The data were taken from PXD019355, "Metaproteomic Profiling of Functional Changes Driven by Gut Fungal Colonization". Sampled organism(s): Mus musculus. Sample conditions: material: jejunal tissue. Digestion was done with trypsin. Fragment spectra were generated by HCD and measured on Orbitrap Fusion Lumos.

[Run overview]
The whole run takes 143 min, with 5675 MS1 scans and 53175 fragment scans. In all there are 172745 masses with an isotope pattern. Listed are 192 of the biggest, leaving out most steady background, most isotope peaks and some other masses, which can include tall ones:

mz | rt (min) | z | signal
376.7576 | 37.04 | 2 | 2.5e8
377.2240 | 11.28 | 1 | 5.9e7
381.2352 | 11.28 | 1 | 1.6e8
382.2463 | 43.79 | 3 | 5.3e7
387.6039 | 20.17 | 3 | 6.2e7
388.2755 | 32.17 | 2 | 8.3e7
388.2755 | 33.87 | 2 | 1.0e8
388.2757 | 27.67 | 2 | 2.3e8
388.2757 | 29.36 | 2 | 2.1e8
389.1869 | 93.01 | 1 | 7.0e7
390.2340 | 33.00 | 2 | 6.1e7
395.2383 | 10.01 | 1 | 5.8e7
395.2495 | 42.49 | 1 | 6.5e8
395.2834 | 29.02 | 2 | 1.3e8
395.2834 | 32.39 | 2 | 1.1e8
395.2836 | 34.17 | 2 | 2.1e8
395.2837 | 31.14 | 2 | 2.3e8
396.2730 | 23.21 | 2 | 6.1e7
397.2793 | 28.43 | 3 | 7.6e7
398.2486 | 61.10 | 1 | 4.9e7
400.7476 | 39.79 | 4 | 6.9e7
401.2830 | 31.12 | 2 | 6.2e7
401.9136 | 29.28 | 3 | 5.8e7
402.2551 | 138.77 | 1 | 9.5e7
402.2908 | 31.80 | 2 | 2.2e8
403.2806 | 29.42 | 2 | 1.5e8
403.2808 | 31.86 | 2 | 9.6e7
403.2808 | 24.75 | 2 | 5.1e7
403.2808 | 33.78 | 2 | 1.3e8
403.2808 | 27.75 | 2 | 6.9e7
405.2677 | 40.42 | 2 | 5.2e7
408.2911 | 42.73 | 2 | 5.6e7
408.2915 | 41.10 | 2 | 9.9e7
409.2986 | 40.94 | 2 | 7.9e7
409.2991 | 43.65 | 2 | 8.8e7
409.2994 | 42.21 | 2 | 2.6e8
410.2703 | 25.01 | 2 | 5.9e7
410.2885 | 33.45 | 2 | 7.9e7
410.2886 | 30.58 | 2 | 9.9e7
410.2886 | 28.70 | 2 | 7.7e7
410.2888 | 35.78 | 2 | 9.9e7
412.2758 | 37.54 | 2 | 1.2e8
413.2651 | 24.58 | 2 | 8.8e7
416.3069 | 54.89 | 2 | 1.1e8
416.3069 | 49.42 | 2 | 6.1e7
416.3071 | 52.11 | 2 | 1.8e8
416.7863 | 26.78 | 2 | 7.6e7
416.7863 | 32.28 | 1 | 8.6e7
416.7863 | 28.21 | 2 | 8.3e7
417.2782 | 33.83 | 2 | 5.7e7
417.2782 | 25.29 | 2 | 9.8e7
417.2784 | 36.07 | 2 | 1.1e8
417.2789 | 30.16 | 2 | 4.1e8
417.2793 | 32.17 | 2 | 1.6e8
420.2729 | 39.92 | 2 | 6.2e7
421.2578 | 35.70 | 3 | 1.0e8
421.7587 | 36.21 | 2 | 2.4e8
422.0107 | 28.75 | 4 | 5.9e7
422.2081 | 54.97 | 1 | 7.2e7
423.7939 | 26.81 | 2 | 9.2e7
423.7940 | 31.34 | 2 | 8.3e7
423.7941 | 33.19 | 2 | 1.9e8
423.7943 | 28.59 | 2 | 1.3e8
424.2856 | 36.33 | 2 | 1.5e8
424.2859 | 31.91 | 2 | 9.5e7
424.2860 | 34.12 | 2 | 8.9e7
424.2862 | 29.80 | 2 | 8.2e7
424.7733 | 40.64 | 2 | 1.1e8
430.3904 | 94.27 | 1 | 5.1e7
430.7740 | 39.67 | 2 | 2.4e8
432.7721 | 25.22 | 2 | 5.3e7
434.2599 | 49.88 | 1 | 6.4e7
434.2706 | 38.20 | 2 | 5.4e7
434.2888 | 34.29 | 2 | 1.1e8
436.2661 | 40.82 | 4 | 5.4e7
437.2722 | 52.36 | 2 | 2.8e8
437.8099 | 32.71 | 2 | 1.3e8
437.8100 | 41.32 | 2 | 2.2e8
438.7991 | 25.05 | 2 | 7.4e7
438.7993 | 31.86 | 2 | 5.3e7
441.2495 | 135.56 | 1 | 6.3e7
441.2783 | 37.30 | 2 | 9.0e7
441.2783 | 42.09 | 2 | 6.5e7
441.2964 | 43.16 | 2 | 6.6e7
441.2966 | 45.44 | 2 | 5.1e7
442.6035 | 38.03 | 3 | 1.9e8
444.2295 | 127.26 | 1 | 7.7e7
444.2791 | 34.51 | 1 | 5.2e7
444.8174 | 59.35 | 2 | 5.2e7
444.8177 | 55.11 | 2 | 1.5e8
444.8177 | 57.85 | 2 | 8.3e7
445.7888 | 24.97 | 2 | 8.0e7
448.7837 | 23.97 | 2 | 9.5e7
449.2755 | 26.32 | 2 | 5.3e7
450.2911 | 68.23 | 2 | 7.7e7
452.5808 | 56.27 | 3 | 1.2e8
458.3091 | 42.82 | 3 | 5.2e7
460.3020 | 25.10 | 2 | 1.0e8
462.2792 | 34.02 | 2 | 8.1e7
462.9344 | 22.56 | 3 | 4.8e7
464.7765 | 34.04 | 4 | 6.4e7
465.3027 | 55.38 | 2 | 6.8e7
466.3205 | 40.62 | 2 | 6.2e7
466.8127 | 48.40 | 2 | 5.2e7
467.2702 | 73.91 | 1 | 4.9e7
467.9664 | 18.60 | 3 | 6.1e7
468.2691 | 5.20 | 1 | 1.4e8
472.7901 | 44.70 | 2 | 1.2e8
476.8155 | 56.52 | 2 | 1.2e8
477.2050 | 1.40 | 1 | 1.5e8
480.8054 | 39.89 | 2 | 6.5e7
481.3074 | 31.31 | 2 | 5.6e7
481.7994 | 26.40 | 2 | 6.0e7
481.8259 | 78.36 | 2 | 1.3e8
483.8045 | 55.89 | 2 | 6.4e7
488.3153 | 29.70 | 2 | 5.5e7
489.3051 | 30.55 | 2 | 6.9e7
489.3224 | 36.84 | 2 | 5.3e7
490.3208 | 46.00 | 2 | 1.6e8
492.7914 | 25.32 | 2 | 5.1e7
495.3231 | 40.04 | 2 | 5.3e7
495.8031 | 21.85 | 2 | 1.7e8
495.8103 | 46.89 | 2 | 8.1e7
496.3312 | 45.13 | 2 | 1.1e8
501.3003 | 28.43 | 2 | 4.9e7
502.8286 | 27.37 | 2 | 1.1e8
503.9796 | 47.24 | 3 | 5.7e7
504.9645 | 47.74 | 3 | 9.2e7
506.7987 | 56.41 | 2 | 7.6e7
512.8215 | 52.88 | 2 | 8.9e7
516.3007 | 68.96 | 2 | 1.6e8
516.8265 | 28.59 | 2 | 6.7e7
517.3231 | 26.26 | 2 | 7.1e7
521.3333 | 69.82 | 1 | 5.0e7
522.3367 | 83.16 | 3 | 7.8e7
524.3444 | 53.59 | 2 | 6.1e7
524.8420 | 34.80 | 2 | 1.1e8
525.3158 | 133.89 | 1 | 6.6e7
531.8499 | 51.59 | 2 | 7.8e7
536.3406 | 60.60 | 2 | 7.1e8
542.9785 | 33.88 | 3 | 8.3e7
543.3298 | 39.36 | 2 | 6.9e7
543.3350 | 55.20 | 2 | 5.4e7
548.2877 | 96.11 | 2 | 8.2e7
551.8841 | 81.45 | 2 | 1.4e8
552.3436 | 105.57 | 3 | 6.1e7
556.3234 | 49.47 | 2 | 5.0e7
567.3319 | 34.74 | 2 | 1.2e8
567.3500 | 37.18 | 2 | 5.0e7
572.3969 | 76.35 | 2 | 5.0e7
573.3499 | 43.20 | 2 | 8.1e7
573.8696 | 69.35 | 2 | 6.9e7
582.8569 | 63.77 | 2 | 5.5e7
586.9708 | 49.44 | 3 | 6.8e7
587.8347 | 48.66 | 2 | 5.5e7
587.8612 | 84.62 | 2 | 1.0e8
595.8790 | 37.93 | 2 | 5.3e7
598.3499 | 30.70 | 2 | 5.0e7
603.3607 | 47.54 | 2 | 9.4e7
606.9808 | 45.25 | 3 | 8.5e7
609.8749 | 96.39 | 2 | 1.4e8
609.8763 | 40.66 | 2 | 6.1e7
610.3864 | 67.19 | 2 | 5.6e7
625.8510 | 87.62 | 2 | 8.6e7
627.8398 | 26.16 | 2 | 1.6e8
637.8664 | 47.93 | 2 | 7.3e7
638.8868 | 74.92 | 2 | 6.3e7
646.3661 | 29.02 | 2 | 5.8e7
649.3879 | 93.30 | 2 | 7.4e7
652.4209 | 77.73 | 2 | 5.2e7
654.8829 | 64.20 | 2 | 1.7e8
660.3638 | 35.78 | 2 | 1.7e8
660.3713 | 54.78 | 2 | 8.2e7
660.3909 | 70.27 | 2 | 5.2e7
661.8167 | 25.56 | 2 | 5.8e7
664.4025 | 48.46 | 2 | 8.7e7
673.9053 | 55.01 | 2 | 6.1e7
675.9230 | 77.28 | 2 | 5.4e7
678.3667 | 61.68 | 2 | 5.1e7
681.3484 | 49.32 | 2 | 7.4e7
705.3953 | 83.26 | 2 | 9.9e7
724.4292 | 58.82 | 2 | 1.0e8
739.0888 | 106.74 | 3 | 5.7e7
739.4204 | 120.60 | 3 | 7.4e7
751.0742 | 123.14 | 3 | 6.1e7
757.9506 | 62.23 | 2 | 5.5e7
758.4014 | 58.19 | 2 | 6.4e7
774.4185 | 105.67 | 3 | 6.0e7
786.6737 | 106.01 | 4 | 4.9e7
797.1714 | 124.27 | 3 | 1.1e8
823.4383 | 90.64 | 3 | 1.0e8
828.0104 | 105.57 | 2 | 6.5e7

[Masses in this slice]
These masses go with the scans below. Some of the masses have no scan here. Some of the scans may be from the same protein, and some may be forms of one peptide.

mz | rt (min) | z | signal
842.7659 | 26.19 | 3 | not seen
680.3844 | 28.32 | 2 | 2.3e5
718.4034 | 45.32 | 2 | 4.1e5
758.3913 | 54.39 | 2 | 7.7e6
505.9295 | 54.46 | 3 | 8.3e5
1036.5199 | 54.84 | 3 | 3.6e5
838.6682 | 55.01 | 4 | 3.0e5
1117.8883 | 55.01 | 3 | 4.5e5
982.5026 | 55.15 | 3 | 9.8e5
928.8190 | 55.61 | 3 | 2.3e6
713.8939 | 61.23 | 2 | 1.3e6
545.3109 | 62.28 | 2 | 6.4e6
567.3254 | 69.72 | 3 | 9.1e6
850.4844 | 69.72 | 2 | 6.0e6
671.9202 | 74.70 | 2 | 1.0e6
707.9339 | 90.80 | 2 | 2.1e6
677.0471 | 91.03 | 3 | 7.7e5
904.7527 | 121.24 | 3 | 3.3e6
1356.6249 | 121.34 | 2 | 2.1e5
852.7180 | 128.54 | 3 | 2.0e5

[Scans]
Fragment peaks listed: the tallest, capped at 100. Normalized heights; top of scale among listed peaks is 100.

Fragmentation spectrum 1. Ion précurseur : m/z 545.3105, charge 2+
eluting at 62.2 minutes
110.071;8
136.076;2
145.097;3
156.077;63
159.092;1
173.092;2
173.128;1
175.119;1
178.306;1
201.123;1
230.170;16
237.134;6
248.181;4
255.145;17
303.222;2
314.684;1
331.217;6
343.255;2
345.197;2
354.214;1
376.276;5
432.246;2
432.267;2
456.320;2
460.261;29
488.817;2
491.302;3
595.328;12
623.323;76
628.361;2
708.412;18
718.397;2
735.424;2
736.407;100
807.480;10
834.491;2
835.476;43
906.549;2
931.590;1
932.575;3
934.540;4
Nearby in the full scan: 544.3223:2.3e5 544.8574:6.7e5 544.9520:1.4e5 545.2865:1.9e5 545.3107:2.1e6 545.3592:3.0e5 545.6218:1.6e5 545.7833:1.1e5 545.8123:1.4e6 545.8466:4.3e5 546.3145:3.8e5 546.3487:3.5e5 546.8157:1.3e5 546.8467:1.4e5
Rank 1: (tmt)-TEYLVVH
ID confidence: near certain
Assigned peaks:
736.407  b4
623.323  b3
156.077  y1
835.476  b5
460.261  b2
708.412  a4
255.145  y2
230.170  whole tag
595.328  a3
807.480  a5
110.071  Imm-H
331.217  b1
237.134  y2-H2O
934.540  b6
432.267  a2
136.076  Imm-Y
303.222  a1
906.549  a6
718.397  b4-H2O
354.214  y3

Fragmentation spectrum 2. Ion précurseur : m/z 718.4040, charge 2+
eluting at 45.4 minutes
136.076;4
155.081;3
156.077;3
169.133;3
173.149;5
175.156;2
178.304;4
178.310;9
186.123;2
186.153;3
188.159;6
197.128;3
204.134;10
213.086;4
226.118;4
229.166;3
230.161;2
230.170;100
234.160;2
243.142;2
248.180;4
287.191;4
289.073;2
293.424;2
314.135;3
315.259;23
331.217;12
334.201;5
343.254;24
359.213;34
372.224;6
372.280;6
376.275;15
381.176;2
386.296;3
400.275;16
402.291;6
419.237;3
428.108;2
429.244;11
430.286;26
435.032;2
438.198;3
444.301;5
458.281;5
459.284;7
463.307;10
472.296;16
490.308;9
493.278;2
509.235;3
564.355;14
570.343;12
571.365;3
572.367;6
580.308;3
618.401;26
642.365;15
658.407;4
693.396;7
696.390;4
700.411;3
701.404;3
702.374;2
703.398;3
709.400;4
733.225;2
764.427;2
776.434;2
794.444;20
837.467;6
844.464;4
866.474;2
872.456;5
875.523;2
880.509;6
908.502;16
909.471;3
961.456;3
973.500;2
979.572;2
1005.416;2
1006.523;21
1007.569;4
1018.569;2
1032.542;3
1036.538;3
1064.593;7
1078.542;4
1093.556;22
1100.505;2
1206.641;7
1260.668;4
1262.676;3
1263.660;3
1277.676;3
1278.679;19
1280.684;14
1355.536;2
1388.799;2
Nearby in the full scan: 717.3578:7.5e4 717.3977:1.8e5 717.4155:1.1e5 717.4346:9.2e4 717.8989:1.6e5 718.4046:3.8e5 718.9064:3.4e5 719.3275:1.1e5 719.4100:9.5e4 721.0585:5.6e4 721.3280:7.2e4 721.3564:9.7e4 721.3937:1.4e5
Rank 1: (tmt)-ISPDTETSK(tmt)
ID confidence: near certain
Assigned peaks:
230.170  whole tag
430.286  b2
343.254  b1
315.259  a1
1093.556  y8
1006.523  y7
794.444  y5
376.275  y1
642.365  b4
564.355  y3
463.307  y2
693.396  y4
402.291  a2
872.456  b6
709.400  p-H2O^2+
844.464  a6
909.471  y6
314.135  internal PDT
776.434  y5-H2O
973.500  b7

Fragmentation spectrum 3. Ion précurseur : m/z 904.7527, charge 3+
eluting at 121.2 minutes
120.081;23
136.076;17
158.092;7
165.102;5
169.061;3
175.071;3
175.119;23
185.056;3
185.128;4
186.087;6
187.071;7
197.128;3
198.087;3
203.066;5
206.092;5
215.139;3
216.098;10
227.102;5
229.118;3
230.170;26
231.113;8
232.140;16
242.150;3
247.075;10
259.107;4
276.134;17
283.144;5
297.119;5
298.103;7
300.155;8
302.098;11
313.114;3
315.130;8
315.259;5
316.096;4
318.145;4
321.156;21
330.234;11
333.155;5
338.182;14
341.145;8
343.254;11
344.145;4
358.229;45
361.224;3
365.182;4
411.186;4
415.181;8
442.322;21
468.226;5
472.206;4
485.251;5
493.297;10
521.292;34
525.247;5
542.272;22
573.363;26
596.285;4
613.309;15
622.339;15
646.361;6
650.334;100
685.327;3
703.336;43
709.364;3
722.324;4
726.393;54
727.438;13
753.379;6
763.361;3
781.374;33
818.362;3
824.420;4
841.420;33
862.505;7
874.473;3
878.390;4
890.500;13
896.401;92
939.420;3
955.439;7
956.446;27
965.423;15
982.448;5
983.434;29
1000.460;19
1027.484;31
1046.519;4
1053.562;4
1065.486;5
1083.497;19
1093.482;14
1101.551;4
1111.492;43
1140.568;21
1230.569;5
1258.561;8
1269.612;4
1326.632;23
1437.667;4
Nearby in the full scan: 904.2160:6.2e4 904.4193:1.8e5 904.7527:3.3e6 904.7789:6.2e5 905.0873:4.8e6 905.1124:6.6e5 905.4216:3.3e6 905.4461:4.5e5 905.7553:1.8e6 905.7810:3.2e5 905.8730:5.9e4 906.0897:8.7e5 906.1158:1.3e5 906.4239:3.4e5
Rank 1: (tmt)-QYEMDSQFQGELADDLAGFYR
ID confidence: near certain
Assigned peaks:
650.334  b3
896.401  b5
726.393  y6
358.229  b1
1111.492  b7
521.292  b2
781.374  b4
841.420  y7
1027.484  y9
983.434  b6
956.446  y8
230.170  whole tag
1326.632  y12
120.081  Imm-F
175.119  y1
542.272  y4
1140.568  y10
321.156  y2-NH3
1083.497  a7
136.076  Imm-Y
276.134  internal QF
613.309  y5
622.339  a3
965.423  b6-H2O
1093.482  b7-H2O
338.182  y2
330.234  a1
302.098  internal ADD
247.075  internal MD
216.098  internal SQ
493.297  a2
315.130  internal QGE
1258.561  b8
415.181  internal LADD
300.155  internal GEL
955.439  a6
158.092  y1-NH3
187.071  internal GE
753.379  a4
186.087  internal QG
203.066  internal DS
333.155  internal FQG
525.247  y4-NH3
485.251  y3
297.119  internal QGE-H2O
1230.569  a8
468.226  y3-NH3
1437.667  y13-NH3
344.145  internal DDL
1269.612  y11
596.285  y5-NH3
878.390  b5-H2O
185.128  internal LA
229.118  internal DL
185.056  internal DS-H2O
763.361  b4-H2O
242.150  internal LAG
939.420  y8-NH3
169.061  internal GE-H2O
198.087  internal SQ-H2O
175.071  internal DS-CO
709.364  y6-NH3

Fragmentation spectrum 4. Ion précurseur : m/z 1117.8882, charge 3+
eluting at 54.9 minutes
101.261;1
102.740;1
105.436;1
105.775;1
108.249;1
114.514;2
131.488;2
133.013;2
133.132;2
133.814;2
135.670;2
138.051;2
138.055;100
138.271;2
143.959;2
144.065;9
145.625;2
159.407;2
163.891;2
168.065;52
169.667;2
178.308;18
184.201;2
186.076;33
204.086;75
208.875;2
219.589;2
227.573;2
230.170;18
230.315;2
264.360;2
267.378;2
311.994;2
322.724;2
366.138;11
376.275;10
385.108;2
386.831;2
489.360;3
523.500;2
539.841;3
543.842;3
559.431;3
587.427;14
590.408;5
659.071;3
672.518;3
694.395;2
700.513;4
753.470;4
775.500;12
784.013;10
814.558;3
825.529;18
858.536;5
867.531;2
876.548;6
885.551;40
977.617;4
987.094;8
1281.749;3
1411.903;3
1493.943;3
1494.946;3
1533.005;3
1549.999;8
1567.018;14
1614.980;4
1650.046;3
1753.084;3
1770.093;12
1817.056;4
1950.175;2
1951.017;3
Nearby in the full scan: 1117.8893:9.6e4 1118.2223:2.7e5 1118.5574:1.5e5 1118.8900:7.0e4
Rank 1: (tmt)-K(tmt)LN(HexNAc4Hex6)YTLK(tmt)
ID confidence: very likely
Assigned peaks:
138.055  HexNAc fragment oxonium
204.086  HexNAc oxonium
168.065  HexNAc-2H2O oxonium
885.551  Y1^2+
186.076  HexNAc-H2O oxonium
230.170  whole tag
587.427  b1
1567.018  Y0
1770.093  Y1
366.138  HexHexNAc oxonium
376.275  y1
784.013  Y0^2+
144.065  HexNAc fragment oxonium
987.094  Y2^2+
590.408  y3
977.617  b4
700.513  b2
753.470  y4
559.431  a1
672.518  a2
539.841  b5^2+
489.360  y2
814.558  b3
867.531  y5

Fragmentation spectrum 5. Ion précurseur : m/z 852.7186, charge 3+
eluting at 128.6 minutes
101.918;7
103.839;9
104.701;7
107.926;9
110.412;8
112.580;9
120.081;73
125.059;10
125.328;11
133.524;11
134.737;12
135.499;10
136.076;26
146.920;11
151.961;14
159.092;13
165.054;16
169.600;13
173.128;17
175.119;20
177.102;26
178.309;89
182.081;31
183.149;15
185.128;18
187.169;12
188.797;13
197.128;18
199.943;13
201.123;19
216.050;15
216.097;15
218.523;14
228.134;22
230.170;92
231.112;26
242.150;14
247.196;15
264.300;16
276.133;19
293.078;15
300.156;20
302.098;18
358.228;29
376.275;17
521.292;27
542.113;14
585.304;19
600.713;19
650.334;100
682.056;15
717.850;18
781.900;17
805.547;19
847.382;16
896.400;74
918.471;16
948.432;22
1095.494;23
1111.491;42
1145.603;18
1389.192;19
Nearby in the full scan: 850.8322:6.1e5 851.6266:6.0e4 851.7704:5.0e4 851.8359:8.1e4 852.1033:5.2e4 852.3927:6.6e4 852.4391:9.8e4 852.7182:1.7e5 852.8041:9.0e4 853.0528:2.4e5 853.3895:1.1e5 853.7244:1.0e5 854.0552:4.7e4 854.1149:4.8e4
Compared with scan 3, the neutral mass is about 156.10 Da lighter. Recurring here: that scan's b1, b2, b3, b5 and b7. Moved by the same mass: that scan's y2 to 182.081 (y1 here).
Rank 1: (tmt)-QYEMDSQFQGELADDLAGFY
ID confidence: very likely
Assigned peaks:
650.334  b3
230.170  whole tag
896.400  b5
120.081  Imm-F
1111.491  b7
182.081  y1
358.228  b1
521.292  b2
136.076  Imm-Y
1095.494  y10-H2O
300.156  internal GEL
276.133  internal AGF
302.098  internal ADD
242.150  internal LAG

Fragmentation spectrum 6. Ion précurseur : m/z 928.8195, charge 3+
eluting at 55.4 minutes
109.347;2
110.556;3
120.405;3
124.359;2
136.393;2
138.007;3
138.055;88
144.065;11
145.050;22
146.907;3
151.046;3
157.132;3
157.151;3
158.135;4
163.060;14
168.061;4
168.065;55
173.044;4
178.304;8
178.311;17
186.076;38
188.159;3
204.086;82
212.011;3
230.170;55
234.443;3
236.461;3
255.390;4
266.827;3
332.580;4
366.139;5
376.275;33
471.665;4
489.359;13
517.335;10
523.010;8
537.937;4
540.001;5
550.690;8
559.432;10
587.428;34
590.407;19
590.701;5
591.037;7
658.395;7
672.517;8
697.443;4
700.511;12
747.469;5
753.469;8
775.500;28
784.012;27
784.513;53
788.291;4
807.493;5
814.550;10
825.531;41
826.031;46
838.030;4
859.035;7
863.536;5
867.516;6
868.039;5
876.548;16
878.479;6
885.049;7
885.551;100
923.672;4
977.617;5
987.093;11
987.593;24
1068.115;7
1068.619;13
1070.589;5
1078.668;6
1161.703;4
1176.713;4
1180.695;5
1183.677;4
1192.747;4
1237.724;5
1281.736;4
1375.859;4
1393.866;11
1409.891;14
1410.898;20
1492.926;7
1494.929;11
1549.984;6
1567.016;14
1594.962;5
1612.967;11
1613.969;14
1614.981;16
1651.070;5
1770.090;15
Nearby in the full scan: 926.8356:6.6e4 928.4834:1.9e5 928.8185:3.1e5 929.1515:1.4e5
Rank 1: (tmt)-K(tmt)LN(HexNAc2Hex5)YTLK(tmt) via the M+1 peak
ID confidence: very likely
Assigned peaks:
885.551  Y1^2+
138.055  HexNAc fragment oxonium
204.086  HexNAc oxonium
230.170  whole tag
168.065  HexNAc-2H2O oxonium
784.513  Y0^2+ isotope
186.076  HexNAc-H2O oxonium
587.428  b1
376.275  y1
784.012  Y0^2+
987.593  Y2^2+ isotope
590.407  y3
1770.090  Y1
1567.016  Y0
1068.619  Y3^2+ isotope
489.359  y2
700.511  b2
144.065  HexNAc fragment oxonium
987.093  Y2^2+
814.550  b3
559.432  a1
523.010  Y0^3+
672.517  a2
753.469  y4
658.395  Y2^3+
591.037  Y1^3+ isotope
1068.115  Y3^2+
867.516  y5
1078.668  b5
590.701  Y1^3+
977.617  b4
366.139  HexHexNAc oxonium

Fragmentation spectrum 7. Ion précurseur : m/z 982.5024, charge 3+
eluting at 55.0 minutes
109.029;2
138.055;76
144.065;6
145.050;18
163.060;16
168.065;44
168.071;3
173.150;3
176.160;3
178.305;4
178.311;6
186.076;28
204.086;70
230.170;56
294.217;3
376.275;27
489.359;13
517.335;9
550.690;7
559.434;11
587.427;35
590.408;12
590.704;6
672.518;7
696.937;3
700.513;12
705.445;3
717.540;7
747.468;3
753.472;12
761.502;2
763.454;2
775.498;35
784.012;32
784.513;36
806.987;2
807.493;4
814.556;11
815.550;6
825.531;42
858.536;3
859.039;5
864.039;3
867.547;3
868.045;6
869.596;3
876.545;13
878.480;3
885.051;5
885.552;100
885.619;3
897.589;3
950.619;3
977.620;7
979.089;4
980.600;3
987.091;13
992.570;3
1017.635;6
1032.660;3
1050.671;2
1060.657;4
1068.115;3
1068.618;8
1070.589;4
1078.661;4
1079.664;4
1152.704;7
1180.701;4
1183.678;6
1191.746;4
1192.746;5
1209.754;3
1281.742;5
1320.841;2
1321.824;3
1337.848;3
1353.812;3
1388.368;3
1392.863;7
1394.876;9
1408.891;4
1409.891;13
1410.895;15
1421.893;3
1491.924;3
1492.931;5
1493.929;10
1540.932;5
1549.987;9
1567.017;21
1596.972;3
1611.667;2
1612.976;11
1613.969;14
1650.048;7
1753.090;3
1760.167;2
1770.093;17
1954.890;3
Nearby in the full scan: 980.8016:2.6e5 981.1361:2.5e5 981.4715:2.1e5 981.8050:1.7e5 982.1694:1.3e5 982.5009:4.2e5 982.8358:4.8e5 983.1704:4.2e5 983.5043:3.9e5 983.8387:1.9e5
Rank 1: (tmt)-K(tmt)LN(HexNAc2Hex6)YTLK(tmt)
ID confidence: very likely
Assigned peaks:
885.552  Y1^2+
138.055  HexNAc fragment oxonium
204.086  HexNAc oxonium
230.170  whole tag
168.065  HexNAc-2H2O oxonium
784.513  Y0^2+ isotope
587.427  b1
784.012  Y0^2+
186.076  HexNAc-H2O oxonium
376.275  y1
1567.017  Y0
1770.093  Y1
987.091  Y2^2+
489.359  y2
590.408  y3
753.472  y4
700.513  b2
559.434  a1
814.556  b3
672.518  a2
977.620  b4
144.065  HexNAc fragment oxonium
590.704  Y1^3+
1192.746  b6 isotope
1191.746  b6
1079.664  b5 isotope
1078.661  b5
1060.657  b5-H2O
294.217  b1^2+
980.600  y6
1068.115  Y3^2+
1050.671  a5

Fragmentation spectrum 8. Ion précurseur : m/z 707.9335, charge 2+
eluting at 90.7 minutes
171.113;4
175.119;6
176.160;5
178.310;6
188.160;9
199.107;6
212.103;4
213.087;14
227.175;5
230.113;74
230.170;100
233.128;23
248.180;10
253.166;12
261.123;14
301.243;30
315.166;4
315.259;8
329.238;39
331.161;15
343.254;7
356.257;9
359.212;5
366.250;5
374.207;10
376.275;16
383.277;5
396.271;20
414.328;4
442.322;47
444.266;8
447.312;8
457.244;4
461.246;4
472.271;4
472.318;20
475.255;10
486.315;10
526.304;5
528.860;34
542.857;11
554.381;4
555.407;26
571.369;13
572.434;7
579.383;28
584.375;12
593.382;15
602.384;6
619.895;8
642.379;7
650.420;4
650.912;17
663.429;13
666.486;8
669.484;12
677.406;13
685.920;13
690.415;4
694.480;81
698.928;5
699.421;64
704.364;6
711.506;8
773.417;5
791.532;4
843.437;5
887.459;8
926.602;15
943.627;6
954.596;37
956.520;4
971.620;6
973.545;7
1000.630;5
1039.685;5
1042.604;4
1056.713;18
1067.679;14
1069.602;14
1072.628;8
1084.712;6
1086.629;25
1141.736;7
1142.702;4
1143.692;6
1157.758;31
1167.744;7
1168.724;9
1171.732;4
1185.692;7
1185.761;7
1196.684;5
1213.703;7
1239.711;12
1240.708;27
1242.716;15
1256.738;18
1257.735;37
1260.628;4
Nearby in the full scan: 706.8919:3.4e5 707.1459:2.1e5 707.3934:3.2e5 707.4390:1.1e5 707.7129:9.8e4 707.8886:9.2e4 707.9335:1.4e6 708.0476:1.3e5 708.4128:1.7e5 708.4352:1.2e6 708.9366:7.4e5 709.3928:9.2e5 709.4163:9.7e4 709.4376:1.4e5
Rank 1: (tmt)-VILRPYLTPN
ID confidence: near certain
Assigned peaks:
230.170  whole tag
694.480  b4-NH3
230.113  y2
699.421  p-NH3^2+
442.322  b2
329.238  b1
954.596  b6-NH3
1157.758  a8
301.243  a1
555.407  b3
1086.629  y9
233.128  internal PY-CO
396.271  b5-NH3^2+
1056.713  a7
331.161  y3
593.382  b8^2+
261.123  internal PY
213.087  y2-NH3
1069.602  y9-NH3
1067.679  b7-NH3
584.375  b8-H2O^2+
542.857  b7^2+
374.207  internal PYL
486.315  b6^2+
475.255  internal PYLT
1168.724  b8-NH3
711.506  b4
1185.761  b8
973.545  y8
1167.744  b8-H2O
943.627  a6
1084.712  b7
199.107  internal TP
971.620  b6
704.364  y6
383.277  internal ILR
227.175  internal IL
843.437  y7-NH3
698.928  p-H2O^2+
956.520  y8-NH3
791.532  b5-NH3
171.113  internal TP-CO
212.103  y2-H2O
414.328  a2

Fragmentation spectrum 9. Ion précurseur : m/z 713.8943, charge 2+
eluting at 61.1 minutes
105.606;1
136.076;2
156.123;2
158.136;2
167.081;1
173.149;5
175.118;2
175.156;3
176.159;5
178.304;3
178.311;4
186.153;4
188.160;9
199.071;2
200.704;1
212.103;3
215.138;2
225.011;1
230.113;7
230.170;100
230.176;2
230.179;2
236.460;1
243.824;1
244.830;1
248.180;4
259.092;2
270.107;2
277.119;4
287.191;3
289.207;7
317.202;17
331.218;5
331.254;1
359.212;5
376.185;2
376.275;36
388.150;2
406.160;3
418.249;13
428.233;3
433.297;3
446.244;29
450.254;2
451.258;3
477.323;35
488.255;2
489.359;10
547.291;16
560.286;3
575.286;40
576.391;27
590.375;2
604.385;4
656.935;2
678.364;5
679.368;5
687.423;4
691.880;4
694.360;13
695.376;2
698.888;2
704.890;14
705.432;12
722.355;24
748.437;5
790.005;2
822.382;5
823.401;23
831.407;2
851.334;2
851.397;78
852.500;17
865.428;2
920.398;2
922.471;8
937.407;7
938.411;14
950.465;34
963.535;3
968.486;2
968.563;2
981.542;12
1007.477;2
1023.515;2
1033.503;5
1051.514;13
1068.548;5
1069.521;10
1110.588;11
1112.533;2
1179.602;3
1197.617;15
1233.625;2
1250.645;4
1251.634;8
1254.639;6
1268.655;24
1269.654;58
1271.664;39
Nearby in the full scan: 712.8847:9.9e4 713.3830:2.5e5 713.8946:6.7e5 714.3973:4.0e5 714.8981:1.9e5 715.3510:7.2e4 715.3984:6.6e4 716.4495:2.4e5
Rank 1: (tmt)-SEEFEVTK(tmt)
ID confidence: near certain
Assigned peaks:
230.170  whole tag
851.397  b5
575.286  b3
376.275  y1
477.323  y2
950.465  b6
446.244  b2
576.391  y3
722.355  b4
823.401  a5
852.500  y5
317.202  b1
547.291  a3
704.890  p-H2O^2+
418.249  a2
1051.514  b7
694.360  a4
705.432  y4
981.542  y6
1110.588  y7
922.471  a6
289.207  a1
1033.503  b7-H2O
277.119  internal EF
687.423  y4-H2O
428.233  b2-H2O
406.160  internal EEF
963.535  y6-H2O
259.092  internal EE
388.150  internal EEF-H2O
376.185  internal FEV
1023.515  a7

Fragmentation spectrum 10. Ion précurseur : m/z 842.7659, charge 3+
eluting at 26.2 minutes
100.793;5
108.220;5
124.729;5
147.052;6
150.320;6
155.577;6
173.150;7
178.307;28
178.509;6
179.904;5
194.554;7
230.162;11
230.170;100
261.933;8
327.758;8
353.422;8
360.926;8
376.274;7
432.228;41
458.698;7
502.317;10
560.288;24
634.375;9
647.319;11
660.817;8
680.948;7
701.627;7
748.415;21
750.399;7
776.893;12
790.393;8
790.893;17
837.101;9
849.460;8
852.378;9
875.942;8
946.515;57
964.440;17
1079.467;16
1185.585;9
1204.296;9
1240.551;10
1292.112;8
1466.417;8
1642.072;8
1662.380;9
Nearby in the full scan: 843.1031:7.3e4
Rank 1: (tmt)-SDQSSTEDSGK(tmt)PTGGNSGK(tmt)
ID confidence: near certain
Assigned peaks:
230.170  whole tag
946.515  y8
432.228  b2
560.288  b3
748.415  y6
964.440  b7
790.893  b11^2+
1079.467  b8
647.319  b4
502.317  y3-H2O
634.375  y4
849.460  y7
376.274  y1

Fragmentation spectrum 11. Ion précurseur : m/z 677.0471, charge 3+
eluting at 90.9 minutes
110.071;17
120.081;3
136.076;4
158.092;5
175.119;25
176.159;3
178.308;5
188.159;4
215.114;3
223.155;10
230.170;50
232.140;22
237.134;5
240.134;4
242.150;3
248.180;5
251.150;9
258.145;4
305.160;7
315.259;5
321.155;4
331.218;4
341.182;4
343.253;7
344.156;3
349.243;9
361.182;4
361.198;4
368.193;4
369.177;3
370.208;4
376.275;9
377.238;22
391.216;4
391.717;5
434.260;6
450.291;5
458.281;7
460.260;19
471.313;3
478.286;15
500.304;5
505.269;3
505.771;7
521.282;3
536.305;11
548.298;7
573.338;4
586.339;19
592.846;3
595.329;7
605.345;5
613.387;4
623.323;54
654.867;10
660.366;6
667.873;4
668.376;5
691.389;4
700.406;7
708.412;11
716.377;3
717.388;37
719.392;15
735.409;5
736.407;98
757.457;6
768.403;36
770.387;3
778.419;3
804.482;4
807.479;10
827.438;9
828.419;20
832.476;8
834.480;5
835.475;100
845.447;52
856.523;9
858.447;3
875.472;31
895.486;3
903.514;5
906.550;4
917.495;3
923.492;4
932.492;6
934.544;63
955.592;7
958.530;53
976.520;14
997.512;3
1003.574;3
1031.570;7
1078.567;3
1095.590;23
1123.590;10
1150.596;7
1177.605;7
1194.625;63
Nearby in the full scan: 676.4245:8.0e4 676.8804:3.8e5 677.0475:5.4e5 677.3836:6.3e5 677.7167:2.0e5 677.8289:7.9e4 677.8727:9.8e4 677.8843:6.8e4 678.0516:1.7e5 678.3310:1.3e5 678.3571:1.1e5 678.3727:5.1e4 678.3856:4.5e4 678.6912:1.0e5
Relative to scan 1, this peptide measures about 939.51 Da heavier. Shared peaks include that scan's b1, b2, b3, b4, b5 and b6. Shifted by that mass: that scan's y1 to 1095.590 (y10 here).
Rank 1: (tmt)-TEYLVVHLQGSLVEGR
ID confidence: near certain
Assigned peaks:
835.475  b5
736.407  b4
934.544  b6
623.323  b3
958.530  y9
845.447  y8
230.170  whole tag
717.388  y7
175.119  y1
1095.590  y10
232.140  y2
828.419  y8-NH3
460.260  b2
110.071  Imm-H
708.412  a4
536.305  b7^2+
223.155  internal HL-CO
807.479  a5
251.150  internal HL
827.438  y8-H2O
595.329  a3
548.298  y10^2+
660.366  y6
158.092  y1-NH3
237.134  internal VH
906.550  a6
573.338  y5
136.076  Imm-Y
240.134  internal GSL-H2O
258.145  internal GSL
331.218  b1
361.182  y3
215.114  y2-NH3
592.846  b8^2+
242.150  internal LQ
1078.567  y10-NH3
344.156  y3-NH3

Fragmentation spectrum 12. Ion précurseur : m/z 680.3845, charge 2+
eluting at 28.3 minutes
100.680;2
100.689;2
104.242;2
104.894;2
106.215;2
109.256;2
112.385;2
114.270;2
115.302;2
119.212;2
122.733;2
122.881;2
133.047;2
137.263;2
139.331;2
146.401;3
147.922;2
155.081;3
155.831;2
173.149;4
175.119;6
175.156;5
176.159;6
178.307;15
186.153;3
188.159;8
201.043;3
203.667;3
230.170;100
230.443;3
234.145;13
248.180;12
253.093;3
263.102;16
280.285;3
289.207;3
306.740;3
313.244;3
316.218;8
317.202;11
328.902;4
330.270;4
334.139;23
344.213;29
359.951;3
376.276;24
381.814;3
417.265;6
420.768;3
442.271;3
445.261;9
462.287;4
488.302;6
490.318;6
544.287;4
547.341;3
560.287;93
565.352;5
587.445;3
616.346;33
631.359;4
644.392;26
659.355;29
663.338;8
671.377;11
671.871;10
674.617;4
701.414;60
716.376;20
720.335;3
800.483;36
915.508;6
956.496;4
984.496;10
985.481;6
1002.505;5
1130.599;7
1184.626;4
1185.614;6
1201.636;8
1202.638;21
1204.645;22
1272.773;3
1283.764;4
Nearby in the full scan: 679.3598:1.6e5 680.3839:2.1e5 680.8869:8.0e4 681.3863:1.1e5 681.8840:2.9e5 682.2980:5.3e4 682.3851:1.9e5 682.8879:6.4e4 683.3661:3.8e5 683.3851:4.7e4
Rank 1: (tmt)-SQDVGPGNK(tmt)
ID confidence: near certain
Assigned peaks:
230.170  whole tag
560.287  b3
701.414  y5
800.483  y6
659.355  b4
644.392  y4
376.276  y1
716.376  b5
671.377  p-H2O^2+
317.202  b1
984.496  b8
671.871  p-NH3^2+
445.261  b2
915.508  y7
417.265  a2
490.318  y2
631.359  a4
956.496  a8
547.341  y3
289.207  a1
155.081  internal GP

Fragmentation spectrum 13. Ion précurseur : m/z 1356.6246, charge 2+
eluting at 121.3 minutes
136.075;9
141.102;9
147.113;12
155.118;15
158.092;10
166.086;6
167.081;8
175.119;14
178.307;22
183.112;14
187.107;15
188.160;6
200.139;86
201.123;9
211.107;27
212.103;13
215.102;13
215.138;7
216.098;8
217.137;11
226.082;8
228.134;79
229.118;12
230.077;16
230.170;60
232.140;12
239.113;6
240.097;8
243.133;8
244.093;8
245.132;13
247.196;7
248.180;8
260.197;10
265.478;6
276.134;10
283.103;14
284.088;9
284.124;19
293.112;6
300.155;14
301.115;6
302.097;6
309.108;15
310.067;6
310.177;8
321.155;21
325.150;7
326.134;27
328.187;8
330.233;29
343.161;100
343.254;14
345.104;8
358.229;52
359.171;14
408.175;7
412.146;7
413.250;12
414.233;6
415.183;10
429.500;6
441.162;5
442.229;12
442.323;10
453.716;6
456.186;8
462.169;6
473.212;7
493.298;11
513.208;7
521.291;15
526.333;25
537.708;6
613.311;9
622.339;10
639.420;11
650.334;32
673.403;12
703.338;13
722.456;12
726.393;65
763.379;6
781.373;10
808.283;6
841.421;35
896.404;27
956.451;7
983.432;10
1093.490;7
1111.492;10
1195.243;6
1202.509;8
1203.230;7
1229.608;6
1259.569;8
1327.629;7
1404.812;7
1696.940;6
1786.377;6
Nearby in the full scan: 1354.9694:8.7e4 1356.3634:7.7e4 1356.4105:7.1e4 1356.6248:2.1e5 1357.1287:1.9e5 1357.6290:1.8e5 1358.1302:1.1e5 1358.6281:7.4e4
Same neutral mass as scan 3, at another charge and at about the same time. Recurring here: that scan's b5, b6, b7, y1, y5, y6, y7 and y8.
Rank 1: (tmt)-QYEMDSQFQGELADDLAGFYR
ID confidence: near certain
Assigned peaks:
726.393  y6
230.170  whole tag
358.229  b1
841.421  y7
650.334  b3
330.233  a1
896.404  b5
321.155  y2-NH3
521.291  b2
175.119  y1
300.155  internal GEL
493.298  a2
1111.492  b7
158.092  y1-NH3
983.432  b6
415.183  internal LADD
276.134  internal AGF
622.339  a3
781.373  b4
613.311  y5
136.075  Imm-Y
956.451  y8
1093.490  b7-H2O
302.097  internal ADD
462.169  internal MDSQ

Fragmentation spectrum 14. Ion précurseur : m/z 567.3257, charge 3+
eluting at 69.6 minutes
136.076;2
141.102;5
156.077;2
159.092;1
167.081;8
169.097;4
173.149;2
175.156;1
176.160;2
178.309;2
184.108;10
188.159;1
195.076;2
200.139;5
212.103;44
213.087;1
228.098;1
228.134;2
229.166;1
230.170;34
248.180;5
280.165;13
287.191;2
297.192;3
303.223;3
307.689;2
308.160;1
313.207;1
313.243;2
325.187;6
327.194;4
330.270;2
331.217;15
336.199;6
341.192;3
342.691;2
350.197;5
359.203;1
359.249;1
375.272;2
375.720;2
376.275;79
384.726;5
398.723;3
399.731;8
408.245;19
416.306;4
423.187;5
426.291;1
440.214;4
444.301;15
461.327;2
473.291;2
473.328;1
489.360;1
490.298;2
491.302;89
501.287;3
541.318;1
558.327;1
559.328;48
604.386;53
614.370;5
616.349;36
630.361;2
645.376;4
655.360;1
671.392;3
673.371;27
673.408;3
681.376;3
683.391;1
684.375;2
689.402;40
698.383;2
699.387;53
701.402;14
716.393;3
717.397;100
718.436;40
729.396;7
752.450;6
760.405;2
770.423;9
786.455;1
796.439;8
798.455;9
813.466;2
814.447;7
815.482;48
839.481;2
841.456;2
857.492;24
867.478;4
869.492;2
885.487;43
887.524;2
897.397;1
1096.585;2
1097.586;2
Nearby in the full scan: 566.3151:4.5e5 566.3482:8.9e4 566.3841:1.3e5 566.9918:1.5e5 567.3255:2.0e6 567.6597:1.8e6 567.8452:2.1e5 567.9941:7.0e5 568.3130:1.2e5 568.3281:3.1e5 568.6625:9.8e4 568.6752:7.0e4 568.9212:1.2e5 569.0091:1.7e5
Rank 1: (tmt)-TLDGTPAPNIDK(tmt)
ID confidence: near certain
Assigned peaks:
717.397  b5
491.302  y2
376.275  y1
604.386  y3
699.387  b5-H2O
559.328  b3
815.482  y5
212.103  internal PN
885.487  b7
689.402  a5
616.349  b4
230.170  whole tag
857.492  a7
408.245  y5^2+
331.217  b1
444.301  b2
701.402  y4-NH3
184.108  internal PN-CO
798.455  y5-NH3
796.439  b6-H2O
399.731  y5-NH3^2+
814.447  b6
325.187  internal PNI
200.139  internal NI-CO
141.102  internal PA-CO
867.478  b7-H2O
169.097  internal PA
416.306  a2
440.214  internal PNID
303.223  a1
1097.586  b9 isotope
473.291  y2-H2O
1096.585  b9
228.134  internal NI
869.492  y6-NH3
541.318  b3-H2O
786.455  a6
426.291  b2-H2O
359.249  y1-NH3

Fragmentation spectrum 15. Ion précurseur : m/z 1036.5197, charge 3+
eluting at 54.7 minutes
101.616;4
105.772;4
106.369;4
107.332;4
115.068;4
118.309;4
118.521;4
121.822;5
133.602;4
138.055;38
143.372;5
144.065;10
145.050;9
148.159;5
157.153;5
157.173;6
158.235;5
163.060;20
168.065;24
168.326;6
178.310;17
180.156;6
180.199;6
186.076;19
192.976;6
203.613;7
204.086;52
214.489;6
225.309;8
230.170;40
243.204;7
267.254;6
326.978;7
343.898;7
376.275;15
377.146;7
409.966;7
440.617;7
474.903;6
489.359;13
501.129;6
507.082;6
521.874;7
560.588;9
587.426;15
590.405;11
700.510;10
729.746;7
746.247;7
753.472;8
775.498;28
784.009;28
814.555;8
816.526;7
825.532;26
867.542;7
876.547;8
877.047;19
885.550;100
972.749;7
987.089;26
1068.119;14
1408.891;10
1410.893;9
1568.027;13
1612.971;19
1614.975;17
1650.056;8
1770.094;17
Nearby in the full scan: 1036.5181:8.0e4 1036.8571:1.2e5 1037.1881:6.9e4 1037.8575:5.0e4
Rank 1: (tmt)-K(tmt)LN(HexNAc2Hex7)YTLK(tmt)
ID confidence: very likely
Assigned peaks:
885.550  Y1^2+
204.086  HexNAc oxonium
230.170  whole tag
138.055  HexNAc fragment oxonium
784.009  Y0^2+
987.089  Y2^2+
168.065  HexNAc-2H2O oxonium
186.076  HexNAc-H2O oxonium
1770.094  Y1
376.275  y1
587.426  b1
1068.119  Y3^2+
489.359  y2
590.405  y3
700.510  b2
144.065  HexNAc fragment oxonium
814.555  b3
753.472  y4

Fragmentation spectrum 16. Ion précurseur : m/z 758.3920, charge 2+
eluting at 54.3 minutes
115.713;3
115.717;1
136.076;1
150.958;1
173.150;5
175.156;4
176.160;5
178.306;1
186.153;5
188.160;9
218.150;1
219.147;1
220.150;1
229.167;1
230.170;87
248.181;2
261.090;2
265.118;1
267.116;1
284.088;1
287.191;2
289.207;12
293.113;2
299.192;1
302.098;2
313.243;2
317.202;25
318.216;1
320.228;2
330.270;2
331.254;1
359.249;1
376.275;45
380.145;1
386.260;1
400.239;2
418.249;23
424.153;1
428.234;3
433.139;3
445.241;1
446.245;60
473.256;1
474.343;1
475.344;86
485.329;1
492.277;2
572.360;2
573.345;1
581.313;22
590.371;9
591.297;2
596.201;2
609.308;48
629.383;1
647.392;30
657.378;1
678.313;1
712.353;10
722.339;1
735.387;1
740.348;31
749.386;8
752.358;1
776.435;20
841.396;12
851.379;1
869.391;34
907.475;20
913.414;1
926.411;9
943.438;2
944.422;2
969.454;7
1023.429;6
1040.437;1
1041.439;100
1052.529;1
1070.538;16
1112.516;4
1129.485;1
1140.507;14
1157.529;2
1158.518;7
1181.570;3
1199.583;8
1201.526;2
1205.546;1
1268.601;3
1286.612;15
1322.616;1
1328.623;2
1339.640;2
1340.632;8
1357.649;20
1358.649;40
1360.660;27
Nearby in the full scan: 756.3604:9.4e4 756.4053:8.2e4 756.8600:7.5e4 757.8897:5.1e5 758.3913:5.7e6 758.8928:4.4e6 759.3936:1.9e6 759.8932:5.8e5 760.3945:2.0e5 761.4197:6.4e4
Rank 1: (tmt)-SEYMEGDVK(tmt)
ID confidence: near certain
Assigned peaks:
1041.439  b7
230.170  whole tag
475.344  y2
446.245  b2
609.308  b3
376.275  y1
869.391  b5
740.348  b4
647.392  y4
317.202  b1
418.249  a2
581.313  a3
907.475  y6
776.435  y5
1070.538  y7
1140.507  b8
841.396  a5
289.207  a1
712.353  a4
926.411  b6
590.371  y3
1199.583  y8
749.386  p-H2O^2+
1023.429  b7-H2O
1112.516  a8
428.234  b2-H2O
433.139  internal MEGD
1181.570  y8-H2O
261.090  internal ME
302.098  internal EGD
591.297  b3-H2O
293.113  internal EY
572.360  y3-H2O
851.379  b5-H2O
265.118  internal EY-CO
359.249  y1-NH3
1052.529  y7-H2O
424.153  internal EYM
573.345  y3-NH3
284.088  internal EGD-H2O
629.383  y4-H2O
136.076  Imm-Y
722.339  b4-H2O

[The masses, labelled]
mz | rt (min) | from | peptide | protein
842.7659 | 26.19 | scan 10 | (tmt)-SDQSSTEDSGK(tmt)PTGGNSGK(tmt) | Tgoln1 (or a close relative)
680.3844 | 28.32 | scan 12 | (tmt)-SQDVGPGNK(tmt) | Mydgf
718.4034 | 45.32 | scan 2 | (tmt)-ISPDTETSK(tmt) | Tgoln1
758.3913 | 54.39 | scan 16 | (tmt)-SEYMEGDVK(tmt) | Anpep
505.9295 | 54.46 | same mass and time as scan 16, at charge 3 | (tmt)-SEYMEGDVK(tmt) | Anpep
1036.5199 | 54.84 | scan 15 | (tmt)-K(tmt)LN(HexNAc2Hex7)YTLK(tmt) | Anpep
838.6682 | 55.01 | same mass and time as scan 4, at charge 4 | (tmt)-K(tmt)LN(HexNAc4Hex6)YTLK(tmt) | Anpep
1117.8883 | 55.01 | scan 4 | (tmt)-K(tmt)LN(HexNAc4Hex6)YTLK(tmt) | Anpep
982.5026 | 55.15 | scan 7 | (tmt)-K(tmt)LN(HexNAc2Hex6)YTLK(tmt) | Anpep
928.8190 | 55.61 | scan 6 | (tmt)-K(tmt)LN(HexNAc2Hex5)YTLK(tmt) via the M+1 peak | Anpep
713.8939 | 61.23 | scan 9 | (tmt)-SEEFEVTK(tmt) | Mydgf
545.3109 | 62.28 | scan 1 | (tmt)-TEYLVVH | Anpep
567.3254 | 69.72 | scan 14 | (tmt)-TLDGTPAPNIDK(tmt) | Anpep
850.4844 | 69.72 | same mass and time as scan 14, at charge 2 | (tmt)-TLDGTPAPNIDK(tmt) | Anpep
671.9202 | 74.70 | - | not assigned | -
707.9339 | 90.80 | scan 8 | (tmt)-VILRPYLTPN | Anpep
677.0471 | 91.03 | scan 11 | (tmt)-TEYLVVHLQGSLVEGR | Anpep
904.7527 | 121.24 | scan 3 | (tmt)-QYEMDSQFQGELADDLAGFYR | Anpep
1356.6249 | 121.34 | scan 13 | (tmt)-QYEMDSQFQGELADDLAGFYR | Anpep
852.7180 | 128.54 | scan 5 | (tmt)-QYEMDSQFQGELADDLAGFY | Anpep

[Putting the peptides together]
- Scans 1, 3, 4, 5, 6, 7, 8, 11, 13, 14, 15 and 16: 8 peptides of Aminopeptidase N (Anpep, P97449). These scans cover residues 87-96, 126-132, 141-152 and 159-204 of its 966 residues.
- Scans 2 and 10: 2 peptides of Trans-Golgi network integral membrane protein 1 (Tgoln1, Q62313). These scans cover residues 126-144 and 181-189 of its 353 residues. 1 of the peptides could also come from a close relative.
- Scans 9 and 12: 2 peptides of Myeloid-derived growth factor (Mydgf, Q9CPT4). These scans cover residues 45-53 and 131-138 of its 166 residues.